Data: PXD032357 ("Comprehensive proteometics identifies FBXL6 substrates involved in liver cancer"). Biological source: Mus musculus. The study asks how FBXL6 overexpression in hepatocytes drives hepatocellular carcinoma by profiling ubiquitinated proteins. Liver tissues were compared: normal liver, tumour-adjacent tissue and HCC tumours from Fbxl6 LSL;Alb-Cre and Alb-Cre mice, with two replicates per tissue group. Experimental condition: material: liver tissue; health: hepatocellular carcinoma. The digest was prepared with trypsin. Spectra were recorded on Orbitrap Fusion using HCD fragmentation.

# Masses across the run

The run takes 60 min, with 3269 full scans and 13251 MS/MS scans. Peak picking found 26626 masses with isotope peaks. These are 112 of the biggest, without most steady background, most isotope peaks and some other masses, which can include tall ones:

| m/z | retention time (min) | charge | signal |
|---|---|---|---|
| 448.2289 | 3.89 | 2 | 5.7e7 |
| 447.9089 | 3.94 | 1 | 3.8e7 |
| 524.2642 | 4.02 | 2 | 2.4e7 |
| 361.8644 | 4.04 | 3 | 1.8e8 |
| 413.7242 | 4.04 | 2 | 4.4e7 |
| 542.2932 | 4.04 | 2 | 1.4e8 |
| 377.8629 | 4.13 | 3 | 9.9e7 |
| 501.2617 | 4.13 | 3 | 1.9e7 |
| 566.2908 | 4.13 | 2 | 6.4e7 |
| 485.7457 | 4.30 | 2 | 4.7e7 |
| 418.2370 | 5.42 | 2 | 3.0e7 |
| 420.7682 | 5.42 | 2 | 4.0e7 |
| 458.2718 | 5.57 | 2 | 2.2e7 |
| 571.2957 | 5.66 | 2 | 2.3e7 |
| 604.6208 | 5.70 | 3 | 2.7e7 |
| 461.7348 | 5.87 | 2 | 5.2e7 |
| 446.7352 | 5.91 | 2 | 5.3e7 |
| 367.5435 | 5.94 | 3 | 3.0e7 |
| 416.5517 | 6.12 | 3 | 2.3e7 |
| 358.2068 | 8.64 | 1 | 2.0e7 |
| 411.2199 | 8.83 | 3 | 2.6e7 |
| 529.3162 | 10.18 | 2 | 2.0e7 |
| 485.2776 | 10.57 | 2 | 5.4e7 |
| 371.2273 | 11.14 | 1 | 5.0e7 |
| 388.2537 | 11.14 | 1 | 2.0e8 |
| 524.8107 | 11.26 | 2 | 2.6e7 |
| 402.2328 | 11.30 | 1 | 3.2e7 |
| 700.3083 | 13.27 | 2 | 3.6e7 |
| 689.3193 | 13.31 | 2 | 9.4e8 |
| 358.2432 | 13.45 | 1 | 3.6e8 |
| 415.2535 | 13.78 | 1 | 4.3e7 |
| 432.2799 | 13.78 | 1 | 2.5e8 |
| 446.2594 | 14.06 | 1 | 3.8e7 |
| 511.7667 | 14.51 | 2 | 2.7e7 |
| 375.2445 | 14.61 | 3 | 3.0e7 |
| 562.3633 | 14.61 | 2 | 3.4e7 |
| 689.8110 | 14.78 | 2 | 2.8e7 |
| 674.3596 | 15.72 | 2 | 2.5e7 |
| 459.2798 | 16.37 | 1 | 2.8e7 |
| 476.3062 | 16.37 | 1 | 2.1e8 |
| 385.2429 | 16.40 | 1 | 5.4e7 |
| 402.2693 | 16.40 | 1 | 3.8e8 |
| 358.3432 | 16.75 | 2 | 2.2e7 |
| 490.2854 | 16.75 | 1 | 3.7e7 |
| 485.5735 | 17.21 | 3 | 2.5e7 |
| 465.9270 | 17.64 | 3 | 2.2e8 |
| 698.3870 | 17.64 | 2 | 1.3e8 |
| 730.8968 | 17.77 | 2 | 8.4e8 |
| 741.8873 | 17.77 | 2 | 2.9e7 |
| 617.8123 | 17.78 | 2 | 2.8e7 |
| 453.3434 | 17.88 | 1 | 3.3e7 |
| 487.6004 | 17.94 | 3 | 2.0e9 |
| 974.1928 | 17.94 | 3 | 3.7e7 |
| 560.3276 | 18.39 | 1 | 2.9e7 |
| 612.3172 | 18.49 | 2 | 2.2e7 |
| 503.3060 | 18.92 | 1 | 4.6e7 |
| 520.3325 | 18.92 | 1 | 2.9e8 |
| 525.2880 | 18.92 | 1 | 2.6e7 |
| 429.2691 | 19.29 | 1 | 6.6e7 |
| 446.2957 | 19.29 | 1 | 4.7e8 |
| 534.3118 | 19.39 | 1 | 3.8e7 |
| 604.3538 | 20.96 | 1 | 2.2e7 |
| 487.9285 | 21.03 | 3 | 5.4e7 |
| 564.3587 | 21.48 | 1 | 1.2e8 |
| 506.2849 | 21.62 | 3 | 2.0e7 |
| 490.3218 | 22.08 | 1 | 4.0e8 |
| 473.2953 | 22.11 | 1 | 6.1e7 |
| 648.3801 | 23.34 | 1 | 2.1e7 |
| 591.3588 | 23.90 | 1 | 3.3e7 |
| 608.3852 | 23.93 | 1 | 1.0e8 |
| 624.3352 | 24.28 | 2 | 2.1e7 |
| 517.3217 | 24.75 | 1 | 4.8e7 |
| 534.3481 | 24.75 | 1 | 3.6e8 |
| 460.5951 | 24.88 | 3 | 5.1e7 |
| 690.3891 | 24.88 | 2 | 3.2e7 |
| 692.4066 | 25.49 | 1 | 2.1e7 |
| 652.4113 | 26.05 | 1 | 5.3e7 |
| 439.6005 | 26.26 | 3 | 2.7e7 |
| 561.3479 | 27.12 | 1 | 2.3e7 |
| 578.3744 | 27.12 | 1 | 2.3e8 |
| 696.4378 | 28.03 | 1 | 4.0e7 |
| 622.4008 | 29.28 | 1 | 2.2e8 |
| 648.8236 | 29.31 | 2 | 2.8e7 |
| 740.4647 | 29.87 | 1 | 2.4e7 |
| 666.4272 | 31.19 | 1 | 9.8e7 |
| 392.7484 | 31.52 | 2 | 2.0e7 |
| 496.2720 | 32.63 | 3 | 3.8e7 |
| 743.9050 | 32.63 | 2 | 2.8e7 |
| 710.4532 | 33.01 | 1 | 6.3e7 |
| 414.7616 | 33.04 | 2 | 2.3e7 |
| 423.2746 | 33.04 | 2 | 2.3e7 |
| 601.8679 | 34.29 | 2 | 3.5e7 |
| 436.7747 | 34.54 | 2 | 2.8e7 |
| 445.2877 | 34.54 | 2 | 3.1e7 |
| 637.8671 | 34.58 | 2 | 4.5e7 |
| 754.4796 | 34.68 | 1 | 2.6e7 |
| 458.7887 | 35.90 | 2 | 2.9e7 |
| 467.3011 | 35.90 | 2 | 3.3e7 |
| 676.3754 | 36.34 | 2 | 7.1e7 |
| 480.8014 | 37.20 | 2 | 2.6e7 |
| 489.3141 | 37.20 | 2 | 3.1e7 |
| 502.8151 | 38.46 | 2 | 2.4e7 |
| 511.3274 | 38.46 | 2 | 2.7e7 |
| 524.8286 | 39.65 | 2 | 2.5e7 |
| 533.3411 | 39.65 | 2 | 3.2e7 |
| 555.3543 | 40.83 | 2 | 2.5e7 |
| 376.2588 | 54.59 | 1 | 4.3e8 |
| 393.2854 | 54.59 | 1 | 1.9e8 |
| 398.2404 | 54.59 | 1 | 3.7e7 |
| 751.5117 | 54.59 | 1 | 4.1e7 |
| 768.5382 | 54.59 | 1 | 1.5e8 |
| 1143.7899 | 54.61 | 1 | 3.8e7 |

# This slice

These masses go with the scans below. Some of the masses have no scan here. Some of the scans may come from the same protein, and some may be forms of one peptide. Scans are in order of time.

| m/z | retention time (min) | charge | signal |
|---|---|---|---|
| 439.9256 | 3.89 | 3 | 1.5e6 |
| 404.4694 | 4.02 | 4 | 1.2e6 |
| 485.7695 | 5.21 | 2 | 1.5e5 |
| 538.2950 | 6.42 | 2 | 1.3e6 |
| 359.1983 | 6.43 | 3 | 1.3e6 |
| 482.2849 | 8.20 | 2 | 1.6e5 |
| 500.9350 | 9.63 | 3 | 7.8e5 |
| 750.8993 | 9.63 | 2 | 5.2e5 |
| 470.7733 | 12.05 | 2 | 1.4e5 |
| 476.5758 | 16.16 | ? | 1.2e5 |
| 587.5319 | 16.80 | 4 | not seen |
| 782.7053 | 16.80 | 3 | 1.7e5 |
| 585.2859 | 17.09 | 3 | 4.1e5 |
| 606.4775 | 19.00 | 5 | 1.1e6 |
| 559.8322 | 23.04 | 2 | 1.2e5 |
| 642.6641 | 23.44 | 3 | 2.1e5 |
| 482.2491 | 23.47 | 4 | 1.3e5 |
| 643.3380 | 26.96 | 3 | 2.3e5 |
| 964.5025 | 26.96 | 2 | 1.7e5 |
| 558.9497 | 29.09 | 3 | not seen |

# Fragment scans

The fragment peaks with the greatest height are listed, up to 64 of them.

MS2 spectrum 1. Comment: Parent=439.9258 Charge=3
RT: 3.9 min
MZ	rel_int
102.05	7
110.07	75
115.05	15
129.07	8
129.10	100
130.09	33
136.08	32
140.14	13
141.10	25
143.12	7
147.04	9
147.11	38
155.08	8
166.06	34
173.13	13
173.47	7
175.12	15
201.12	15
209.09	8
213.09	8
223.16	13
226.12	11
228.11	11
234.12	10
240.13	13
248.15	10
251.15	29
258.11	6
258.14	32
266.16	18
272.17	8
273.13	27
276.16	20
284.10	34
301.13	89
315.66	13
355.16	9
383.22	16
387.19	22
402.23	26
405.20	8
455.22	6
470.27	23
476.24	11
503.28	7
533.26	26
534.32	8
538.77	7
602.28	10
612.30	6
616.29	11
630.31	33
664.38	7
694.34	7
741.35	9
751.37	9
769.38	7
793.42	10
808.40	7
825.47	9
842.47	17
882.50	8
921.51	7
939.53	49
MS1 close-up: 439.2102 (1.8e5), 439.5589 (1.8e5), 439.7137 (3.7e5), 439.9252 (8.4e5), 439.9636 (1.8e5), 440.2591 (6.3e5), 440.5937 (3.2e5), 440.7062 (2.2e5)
ID: LHKPPK(gg)VQEK [almost certain]
Peak identities: imm. E 102.05 | imm. H 110.07 | y1-H2O 129.10 | y1-NH3 130.09 | y1 147.11 | a2 223.16 | b2 251.15 | y2-H2O 258.14 | y2 276.16 | y3-NH3 387.19 | y9+++ 402.23 | y7++ 470.27 | y4 503.28 | y8++ 534.32 | internal PPK(gg)VQE 793.42 | y6 842.47 | y7-H2O 921.51 | y7 939.53

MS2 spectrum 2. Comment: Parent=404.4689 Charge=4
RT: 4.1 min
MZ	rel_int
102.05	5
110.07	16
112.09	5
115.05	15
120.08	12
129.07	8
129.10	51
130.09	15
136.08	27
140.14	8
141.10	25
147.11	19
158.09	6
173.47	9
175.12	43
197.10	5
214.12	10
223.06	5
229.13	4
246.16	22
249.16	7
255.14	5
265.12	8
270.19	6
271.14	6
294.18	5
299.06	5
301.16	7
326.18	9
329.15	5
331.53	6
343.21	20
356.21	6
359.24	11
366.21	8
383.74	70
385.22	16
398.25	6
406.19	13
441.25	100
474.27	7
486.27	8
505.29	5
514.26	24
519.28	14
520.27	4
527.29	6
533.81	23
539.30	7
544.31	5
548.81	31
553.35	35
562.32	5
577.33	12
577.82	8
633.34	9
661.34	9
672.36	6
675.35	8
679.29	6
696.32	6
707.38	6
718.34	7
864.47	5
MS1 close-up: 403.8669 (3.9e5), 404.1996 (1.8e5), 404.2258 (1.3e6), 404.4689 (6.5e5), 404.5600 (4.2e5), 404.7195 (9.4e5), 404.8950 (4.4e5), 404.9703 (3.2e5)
ID: RIQEK(gg)KDEDIAR [more likely than not]; RIQEKK(gg)DEDIAR [less likely]
Localization is not certain.
Peak identities, assuming the first: imm. E 102.05 | imm. R-NH3 112.09 | y1-NH3 158.09 | y1 175.12 | y2-NH3 229.13 | y2 246.16 | b4-H2O++ 255.14 | b2 270.19 | y3 359.24 | b5++ 385.22 | b3 398.25 | y4 474.27 | b4 527.29 | y6 718.34

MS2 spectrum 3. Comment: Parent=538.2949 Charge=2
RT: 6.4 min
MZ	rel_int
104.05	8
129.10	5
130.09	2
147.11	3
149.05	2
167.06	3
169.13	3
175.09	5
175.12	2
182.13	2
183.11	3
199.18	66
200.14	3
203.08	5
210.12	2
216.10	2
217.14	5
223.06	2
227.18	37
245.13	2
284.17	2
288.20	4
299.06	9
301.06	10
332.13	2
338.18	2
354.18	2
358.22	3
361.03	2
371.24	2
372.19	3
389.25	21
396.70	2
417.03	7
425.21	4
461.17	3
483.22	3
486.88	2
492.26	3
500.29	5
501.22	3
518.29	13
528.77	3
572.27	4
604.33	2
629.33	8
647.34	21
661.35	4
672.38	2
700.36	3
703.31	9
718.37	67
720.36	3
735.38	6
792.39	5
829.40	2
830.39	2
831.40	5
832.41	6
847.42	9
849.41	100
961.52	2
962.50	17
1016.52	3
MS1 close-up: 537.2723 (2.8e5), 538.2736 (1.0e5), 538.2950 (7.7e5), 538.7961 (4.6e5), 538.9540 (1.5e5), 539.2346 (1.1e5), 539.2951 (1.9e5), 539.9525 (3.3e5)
ID: LLMAEEK(gg)K [almost certain]
Peak identities: imm. M 104.05 | y1-H2O 129.10 | y1-NH3 130.09 | y1 147.11 | internal MA-CO 175.09 | a2 199.18 | internal MA 203.08 | internal LM-CO 217.14 | b2 227.18 | internal LM 245.13 | internal MAE 332.13 | internal EK(gg)-H2O 354.18 | b3 358.22 | y2-H2O 371.24 | internal EK(gg) 372.19 | y2 389.25 | y6++ 425.21 | internal MAEE 461.17 | y3-H2O 500.29 | y3 518.29 | internal AEEK(gg) 572.27 | y4-H2O 629.33 | y4 647.34 | y5-H2O 700.36 | y5 718.37 | y6-H2O 831.40 | y6 849.41 | y7 962.50

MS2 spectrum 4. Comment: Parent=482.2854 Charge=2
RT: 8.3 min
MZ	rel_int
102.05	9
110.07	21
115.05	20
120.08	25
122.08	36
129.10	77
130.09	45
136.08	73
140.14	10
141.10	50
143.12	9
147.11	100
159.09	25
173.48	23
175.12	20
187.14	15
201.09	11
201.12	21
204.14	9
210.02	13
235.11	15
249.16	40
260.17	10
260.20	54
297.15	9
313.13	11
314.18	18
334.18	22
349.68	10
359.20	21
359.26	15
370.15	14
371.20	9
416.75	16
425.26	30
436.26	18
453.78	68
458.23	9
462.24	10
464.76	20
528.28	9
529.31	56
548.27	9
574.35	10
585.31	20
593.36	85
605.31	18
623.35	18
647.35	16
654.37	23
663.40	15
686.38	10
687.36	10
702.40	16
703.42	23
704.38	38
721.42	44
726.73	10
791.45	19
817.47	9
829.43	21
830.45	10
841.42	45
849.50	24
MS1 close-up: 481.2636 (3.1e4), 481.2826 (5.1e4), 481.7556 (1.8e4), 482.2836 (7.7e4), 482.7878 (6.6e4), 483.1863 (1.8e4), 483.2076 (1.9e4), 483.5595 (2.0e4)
ID: K(gg)QSFVLK [almost certain]
Peak identities: imm. F 120.08 | y1-H2O 129.10 | y1-NH3 130.09 | y1 147.11 | y2 260.20 | internal SFV 334.18 | y3 359.26 | b2 371.20 | b3 458.23 | internal QSFV 462.24 | y5 593.36 | b4 605.31 | y6-H2O 703.42 | y6 721.42

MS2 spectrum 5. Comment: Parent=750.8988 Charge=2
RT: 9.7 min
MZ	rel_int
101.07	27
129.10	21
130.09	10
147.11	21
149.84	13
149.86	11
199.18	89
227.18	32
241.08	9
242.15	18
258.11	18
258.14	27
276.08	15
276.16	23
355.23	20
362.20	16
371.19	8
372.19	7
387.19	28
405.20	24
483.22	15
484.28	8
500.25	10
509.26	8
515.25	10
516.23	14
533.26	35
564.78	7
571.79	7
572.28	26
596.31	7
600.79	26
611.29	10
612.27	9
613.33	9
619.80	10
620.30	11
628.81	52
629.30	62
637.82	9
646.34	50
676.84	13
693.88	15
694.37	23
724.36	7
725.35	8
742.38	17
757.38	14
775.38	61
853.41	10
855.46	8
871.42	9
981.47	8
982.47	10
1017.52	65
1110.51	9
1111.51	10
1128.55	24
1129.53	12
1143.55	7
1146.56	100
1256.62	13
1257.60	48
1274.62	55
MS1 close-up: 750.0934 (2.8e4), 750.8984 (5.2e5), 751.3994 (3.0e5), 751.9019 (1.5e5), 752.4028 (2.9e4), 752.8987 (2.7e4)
ID: LLQEK(gg)ELQEEK [almost certain]
Peak identities: imm. Q 101.07 | y1-H2O 129.10 | y1-NH3 130.09 | y1 147.11 | a2 199.18 | b2 227.18 | internal LQ 242.15 | internal QE 258.11 | y2-H2O 258.14 | y2 276.16 | b3 355.23 | internal LQE 371.19 | internal EK(gg) 372.19 | y3-H2O 387.19 | y3 405.20 | b4 484.28 | internal QEK(gg) 500.25 | y7++ 509.26 | y4-H2O 515.25 | y4-NH3 516.23 | y4 533.26 | y8-H2O++ 564.78 | b9++ 613.33 | y9-H2O++ 628.81 | y5 646.34 | y6-H2O 757.38 | y6 775.38 | b6 855.46 | y7 1017.52 | y8-H2O 1128.55 | y8-NH3 1129.53 | y8 1146.56 | y9-H2O 1256.62 | y9-NH3 1257.60 | y9 1274.62

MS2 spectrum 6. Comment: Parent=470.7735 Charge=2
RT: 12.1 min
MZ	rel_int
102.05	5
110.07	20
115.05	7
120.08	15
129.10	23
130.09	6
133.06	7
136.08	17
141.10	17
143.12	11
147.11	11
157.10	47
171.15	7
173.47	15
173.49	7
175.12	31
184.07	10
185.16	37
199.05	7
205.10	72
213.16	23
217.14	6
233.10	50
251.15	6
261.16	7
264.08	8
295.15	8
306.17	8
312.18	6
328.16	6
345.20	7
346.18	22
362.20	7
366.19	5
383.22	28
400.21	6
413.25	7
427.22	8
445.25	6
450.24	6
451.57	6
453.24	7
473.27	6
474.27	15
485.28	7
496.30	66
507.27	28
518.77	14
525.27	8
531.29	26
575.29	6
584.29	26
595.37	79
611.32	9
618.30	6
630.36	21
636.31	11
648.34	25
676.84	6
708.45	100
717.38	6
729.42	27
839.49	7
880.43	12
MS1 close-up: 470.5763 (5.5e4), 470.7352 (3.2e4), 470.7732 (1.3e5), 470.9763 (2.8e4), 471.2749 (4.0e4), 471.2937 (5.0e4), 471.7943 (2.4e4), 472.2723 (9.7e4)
ID: TMLVIAHR [almost certain]
Peak identities: imm. H 110.07 | y1 175.12 | internal LV-CO 185.16 | a2 205.10 | internal LV 213.16 | b2 233.10 | y2-NH3 295.15 | y2 312.18 | b3 346.18 | y3-NH3 366.19 | y3 383.22 | b4 445.25 | y4 496.30 | y5 595.37 | y6 708.45 | y7 839.49

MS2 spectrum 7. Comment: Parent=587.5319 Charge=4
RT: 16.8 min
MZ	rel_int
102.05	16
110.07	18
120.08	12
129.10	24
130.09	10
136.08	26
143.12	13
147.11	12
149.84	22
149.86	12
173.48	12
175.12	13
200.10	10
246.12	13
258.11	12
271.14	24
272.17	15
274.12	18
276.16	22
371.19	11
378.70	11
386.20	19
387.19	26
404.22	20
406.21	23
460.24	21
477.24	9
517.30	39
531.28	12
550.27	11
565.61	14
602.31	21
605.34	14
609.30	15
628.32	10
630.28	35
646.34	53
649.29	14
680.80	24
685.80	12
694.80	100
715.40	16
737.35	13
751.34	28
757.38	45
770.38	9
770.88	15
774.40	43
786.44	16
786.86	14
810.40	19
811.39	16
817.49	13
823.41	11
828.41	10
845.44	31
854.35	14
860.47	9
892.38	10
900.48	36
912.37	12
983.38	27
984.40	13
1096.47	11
ID: YK(gg)ALEQHDC(cam)EIAQEIQEK at M+1 [almost certain]
Peak identities: imm. E 102.05 | imm. H 110.07 | y1-H2O 129.10 | y1-NH3 130.09 | imm. Y 136.08 | y1 147.11 | internal AQ 200.10 | internal EQ 258.11 | y2 276.16 | internal LEQ 371.19 | y6-H2O++ 378.70 | y3-H2O 386.20 | y3-NH3 387.19 | y3 404.22 | b2 406.21 | b3 477.24 | y4 517.30 | b8++ 550.27 | y5-H2O 628.32 | b9++ 630.28 | y5 646.34 | b10-H2O++ 685.80 | b10++ 694.80 | b11++ 751.34 | y6-NH3 757.38 | y6 774.40 | b12++ 786.86 | y7-NH3 828.41 | y7 845.44

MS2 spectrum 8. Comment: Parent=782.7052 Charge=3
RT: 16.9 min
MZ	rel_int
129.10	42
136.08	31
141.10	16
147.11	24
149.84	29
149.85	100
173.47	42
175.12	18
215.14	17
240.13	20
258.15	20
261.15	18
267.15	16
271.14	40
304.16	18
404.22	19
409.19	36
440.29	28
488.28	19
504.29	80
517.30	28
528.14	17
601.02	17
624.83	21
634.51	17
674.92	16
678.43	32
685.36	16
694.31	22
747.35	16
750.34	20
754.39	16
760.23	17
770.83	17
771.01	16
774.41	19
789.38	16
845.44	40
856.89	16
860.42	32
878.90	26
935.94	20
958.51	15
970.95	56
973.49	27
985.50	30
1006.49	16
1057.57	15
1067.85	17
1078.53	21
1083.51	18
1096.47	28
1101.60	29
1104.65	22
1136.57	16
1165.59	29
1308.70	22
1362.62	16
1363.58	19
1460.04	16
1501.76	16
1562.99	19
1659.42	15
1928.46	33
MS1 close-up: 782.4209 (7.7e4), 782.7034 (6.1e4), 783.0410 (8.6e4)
ID: YK(gg)ALEQHDC(cam)EIAQEIQEK [almost certain]
Peak identities: y1-H2O 129.10 | imm. Y 136.08 | y1 147.11 | y2-H2O 258.15 | y3 404.22 | y4 517.30 | y12++ 750.34 | y6 774.41 | y7 845.44 | y14++ 878.90 | y8 958.51 | y16++ 970.95 | y17-NH3++ 1083.51 | y11 1362.62

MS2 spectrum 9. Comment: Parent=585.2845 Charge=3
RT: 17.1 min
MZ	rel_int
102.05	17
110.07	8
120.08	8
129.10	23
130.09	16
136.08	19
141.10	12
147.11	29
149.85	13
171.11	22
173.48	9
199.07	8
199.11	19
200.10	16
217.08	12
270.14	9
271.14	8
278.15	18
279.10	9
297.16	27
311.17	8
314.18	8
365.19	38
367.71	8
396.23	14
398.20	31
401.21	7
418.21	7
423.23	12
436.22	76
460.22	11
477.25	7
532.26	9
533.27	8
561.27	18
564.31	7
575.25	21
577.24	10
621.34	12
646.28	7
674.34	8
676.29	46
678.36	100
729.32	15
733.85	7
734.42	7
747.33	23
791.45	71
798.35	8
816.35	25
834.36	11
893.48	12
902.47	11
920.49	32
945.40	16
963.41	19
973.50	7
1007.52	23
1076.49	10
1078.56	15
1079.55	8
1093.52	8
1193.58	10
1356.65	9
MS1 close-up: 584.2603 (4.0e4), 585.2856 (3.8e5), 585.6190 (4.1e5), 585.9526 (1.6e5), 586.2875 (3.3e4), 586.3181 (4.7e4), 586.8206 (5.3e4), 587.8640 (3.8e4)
ID: TPAQYDASELK(gg)ASMK [highly likely]
Peak identities: imm. E 102.05 | y1-H2O 129.10 | y1-NH3 130.09 | imm. Y 136.08 | y1 147.11 | a2 171.11 | internal SE-H2O 199.07 | b2 199.11 | internal AQ 200.10 | internal SE 217.08 | b3 270.14 | y2 278.15 | internal YD 279.10 | internal PAQ 297.16 | internal K(gg)A 314.18 | y3 365.19 | y6++ 396.23 | b4 398.20 | internal K(gg)AS 401.21 | y4-H2O 418.21 | y4 436.22 | internal PAQY 460.22 | internal K(gg)ASM 532.26 | a5 533.27 | b5 561.27 | internal PAQYD 575.25 | internal PAQYDA 646.28 | b6 676.29 | y5 678.36 | b7-H2O 729.32 | y12-H2O++ 733.85 | b7 747.33 | y6 791.45 | b8-H2O 816.35 | b8 834.36 | y7-H2O 902.47 | y7 920.49 | b9-H2O 945.40 | b9 963.41 | y8 1007.52 | b10 1076.49 | y9 1078.56 | y10 1193.58 | y11 1356.65

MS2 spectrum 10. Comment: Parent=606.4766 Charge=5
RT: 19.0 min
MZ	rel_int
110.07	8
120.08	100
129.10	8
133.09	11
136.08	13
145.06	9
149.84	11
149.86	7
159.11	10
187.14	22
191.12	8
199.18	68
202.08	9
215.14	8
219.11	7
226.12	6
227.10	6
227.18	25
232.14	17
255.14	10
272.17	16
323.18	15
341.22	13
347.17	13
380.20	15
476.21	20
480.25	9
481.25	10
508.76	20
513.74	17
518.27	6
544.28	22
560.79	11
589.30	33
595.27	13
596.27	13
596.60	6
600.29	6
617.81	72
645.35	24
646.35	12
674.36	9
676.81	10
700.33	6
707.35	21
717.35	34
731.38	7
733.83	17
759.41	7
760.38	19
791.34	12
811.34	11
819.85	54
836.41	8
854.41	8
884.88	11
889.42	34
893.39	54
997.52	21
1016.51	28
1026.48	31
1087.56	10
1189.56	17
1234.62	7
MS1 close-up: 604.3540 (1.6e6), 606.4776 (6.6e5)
ID: K(gg)HTPEFSGGSVFGDNYYHEDGGMKPR at M+2 [almost certain]
Peak identities: imm. H 110.07 | imm. F 120.08 | imm. Y 136.08 | internal SG 145.06 | internal SGG 202.08 | internal PE 227.10 | y2-NH3 255.14 | y2 272.17 | y6++ 323.18 | b2 380.20 | b3 481.25 | y9++ 513.74 | y10++ 595.27 | y6 645.35 | y11++ 676.81 | b5 707.35 | y12++ 733.83 | y7 760.38 | y13++ 791.34 | y14-NH3++ 811.34 | y14++ 819.85 | b6-H2O 836.41 | b6 854.41 | y15-NH3++ 884.88 | y8 889.42 | y15++ 893.39 | y9 1026.48 | y10 1189.56

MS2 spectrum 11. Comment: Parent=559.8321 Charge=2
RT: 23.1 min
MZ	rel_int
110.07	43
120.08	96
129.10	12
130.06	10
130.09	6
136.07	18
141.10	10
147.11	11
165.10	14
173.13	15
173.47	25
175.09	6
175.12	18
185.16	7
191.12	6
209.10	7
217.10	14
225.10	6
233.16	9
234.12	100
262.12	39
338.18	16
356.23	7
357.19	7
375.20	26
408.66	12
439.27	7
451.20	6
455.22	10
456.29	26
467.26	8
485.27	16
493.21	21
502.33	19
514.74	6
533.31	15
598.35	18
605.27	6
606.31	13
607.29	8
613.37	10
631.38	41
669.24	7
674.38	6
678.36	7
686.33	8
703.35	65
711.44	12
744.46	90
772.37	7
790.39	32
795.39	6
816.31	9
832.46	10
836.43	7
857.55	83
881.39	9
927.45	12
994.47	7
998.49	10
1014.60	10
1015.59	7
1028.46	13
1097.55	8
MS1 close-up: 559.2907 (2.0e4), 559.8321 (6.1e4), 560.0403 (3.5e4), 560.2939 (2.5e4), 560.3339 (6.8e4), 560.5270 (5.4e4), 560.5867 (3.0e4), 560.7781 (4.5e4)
ID: NFLLEK(gg)IK [almost certain]
Peak identities: imm. F 120.08 | y1-H2O 129.10 | y1-NH3 130.09 | y1 147.11 | a2 234.12 | b2 262.12 | internal K(gg)I 356.23 | b3-H2O 357.19 | b3 375.20 | internal LEK(gg)-H2O 467.26 | internal LEK(gg) 485.27 | y3 502.33 | internal LLEK(gg) 598.35 | y4-H2O 613.37 | y4 631.38 | y5 744.46 | y6 857.55
Likely interfering peptide: FC(cam)QQHDIVIVAHSPLGTC(cam)R (4+, m/z 560.28): y1 175.12 | y5 606.31 | y6 703.35 | y7 790.39 | b6 816.31 | b8 1028.46 | y10 1097.55

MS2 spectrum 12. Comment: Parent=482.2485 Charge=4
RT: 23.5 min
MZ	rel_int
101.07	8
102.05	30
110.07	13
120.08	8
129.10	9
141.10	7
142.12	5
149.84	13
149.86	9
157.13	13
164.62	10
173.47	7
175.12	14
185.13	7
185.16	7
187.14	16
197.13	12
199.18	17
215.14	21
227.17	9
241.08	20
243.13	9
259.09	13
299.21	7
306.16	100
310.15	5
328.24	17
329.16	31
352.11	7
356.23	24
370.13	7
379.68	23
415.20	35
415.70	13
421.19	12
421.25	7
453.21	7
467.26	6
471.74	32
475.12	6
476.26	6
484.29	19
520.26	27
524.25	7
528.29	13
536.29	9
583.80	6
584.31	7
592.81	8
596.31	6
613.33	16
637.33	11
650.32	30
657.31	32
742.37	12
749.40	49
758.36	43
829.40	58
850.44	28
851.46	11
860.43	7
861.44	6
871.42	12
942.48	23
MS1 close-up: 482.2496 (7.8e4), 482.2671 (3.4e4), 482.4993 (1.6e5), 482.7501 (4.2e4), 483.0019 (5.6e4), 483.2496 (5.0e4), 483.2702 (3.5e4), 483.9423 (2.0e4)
ID: K(gg)LQEEELLATHVDMR [almost certain]
Peak identities: imm. Q 101.07 | imm. E 102.05 | imm. H 110.07 | internal LA-CO 157.13 | y1 175.12 | internal LA 185.13 | internal LL-CO 199.18 | internal EL-CO 215.14 | internal LL 227.17 | internal EE-H2O 241.08 | internal EL 243.13 | internal EE 259.09 | y2 306.16 | internal ATH 310.15 | a2 328.24 | y5++ 329.16 | b2 356.23 | y6++ 379.68 | y7++ 415.20 | y3 421.19 | internal THVD 453.21 | b3-NH3 467.26 | y8++ 471.74 | b3 484.29 | y4 520.26 | y13+++ 524.25 | y9++ 528.29 | y10-H2O++ 583.80 | y10++ 592.81 | b4-NH3 596.31 | b4 613.33 | y5 657.31 | b5 742.37 | y6 758.36 | y7 829.40 | b6 871.42 | y8 942.48

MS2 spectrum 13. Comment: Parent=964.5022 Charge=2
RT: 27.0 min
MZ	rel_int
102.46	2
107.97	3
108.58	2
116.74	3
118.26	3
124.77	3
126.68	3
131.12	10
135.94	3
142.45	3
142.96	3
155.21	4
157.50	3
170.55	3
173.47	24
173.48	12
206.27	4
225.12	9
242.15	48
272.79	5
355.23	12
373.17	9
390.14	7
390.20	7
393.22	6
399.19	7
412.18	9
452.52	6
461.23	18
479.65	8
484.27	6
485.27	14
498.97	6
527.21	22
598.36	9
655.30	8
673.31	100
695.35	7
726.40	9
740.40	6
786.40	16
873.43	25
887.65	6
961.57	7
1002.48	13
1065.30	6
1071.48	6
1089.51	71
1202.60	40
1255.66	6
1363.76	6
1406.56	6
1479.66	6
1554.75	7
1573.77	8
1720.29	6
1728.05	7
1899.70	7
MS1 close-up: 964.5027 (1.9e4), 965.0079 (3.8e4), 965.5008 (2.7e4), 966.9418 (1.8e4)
ID: LQLEK(gg)LSESLPDAQDK [almost certain]
Peak identities: b2-NH3 225.12 | b2 242.15 | b3 355.23 | y3-NH3 373.17 | y3 390.20 | internal PDAQ 412.18 | y4 461.23 | b4 484.27 | internal LEK(gg) 485.27 | internal PDAQD 527.21 | internal LEK(gg)L 598.36 | y6-H2O 655.30 | y6 673.31 | b5 726.40 | y7 786.40 | y8 873.43 | y9 1002.48 | y10-H2O 1071.48 | y10 1089.51 | y11 1202.60 | y13 1573.77

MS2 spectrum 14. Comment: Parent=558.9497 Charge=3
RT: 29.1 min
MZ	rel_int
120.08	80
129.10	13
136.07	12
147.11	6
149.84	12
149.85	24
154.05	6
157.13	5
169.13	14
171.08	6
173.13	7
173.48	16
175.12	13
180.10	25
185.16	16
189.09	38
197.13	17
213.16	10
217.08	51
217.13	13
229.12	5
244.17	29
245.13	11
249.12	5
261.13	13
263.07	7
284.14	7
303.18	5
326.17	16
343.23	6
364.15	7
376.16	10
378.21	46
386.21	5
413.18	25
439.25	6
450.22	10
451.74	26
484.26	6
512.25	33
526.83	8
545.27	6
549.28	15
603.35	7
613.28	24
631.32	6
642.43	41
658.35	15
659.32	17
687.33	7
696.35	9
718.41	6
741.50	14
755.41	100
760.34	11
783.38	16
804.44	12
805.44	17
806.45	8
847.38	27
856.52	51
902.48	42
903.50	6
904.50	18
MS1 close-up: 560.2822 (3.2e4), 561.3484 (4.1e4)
ID: FPVEIK(gg)SFYM(ox)QR [almost certain]
Peak identities: imm. F 120.08 | imm. Y 136.07 | y1 175.12 | a2 217.13 | b2 245.13 | y2 303.18 | y3-CH4SO 386.21 | y3 450.22 | y7++ 545.27 | y4-CH4SO 549.28 | y4 613.28 | y5-CH4SO 696.35 | y5 760.34 | y6-CH4SO 783.38 | y6 847.38
Likely interfering peptide: SEFPWEVPK (2+, m/z 559.78): y1 147.11 | b2 217.08 | y2 244.17 | y3 343.23 | b3 364.15 | y5 658.35 | y6 755.41 | y7 902.48

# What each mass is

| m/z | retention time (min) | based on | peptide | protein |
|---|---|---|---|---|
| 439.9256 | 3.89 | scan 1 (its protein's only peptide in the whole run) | LHKPPK(gg)VQEK | Actn1 (rests on one peptide) |
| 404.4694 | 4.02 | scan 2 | RIQEK(gg)KDEDIAR (site uncertain) | Ccdc50 |
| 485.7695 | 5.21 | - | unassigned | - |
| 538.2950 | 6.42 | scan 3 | LLMAEEK(gg)K | Ccdc50 (or a close relative) |
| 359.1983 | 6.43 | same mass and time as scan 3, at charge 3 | LLMAEEK(gg)K | Ccdc50 (or a close relative) |
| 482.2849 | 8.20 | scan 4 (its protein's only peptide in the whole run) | K(gg)QSFVLK | Arhgdia (rests on one peptide) |
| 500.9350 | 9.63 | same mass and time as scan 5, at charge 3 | LLQEK(gg)ELQEEK | Ccdc50 |
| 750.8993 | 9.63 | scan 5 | LLQEK(gg)ELQEEK | Ccdc50 |
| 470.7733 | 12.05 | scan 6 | TMLVIAHR | Tap2 |
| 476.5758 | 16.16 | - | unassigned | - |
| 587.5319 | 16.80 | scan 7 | YK(gg)ALEQHDC(cam)EIAQEIQEK at M+1 | Ccdc50 |
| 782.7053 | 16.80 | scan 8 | YK(gg)ALEQHDC(cam)EIAQEIQEK | Ccdc50 |
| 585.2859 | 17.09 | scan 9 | TPAQYDASELK(gg)ASMK | Anxa2 |
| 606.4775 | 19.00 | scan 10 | K(gg)HTPEFSGGSVFGDNYYHEDGGMKPR at M+2 | Ccdc50 |
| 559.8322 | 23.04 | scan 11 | NFLLEK(gg)IK | Cyp2c37 (or a close relative) |
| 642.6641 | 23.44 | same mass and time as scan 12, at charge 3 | K(gg)LQEEELLATHVDMR | Ccdc50 |
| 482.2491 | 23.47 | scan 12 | K(gg)LQEEELLATHVDMR | Ccdc50 |
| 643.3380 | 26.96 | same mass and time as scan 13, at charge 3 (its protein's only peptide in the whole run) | LQLEK(gg)LSESLPDAQDK | Mertk (rests on one peptide) |
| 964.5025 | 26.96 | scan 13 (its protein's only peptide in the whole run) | LQLEK(gg)LSESLPDAQDK | Mertk (rests on one peptide) |
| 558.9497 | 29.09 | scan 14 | FPVEIK(gg)SFYM(ox)QR | Nars1 |

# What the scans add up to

- Scans 2, 3, 5, 7, 8, 10 and 12: 6 peptides of Coiled-coil domain-containing protein 50 (Ccdc50, Q810U5). These scans cover residues 77-94, 103-125, 129-154, 181-195 and 208-215 of its 305 residues. 1 of the peptides could also come from a close relative.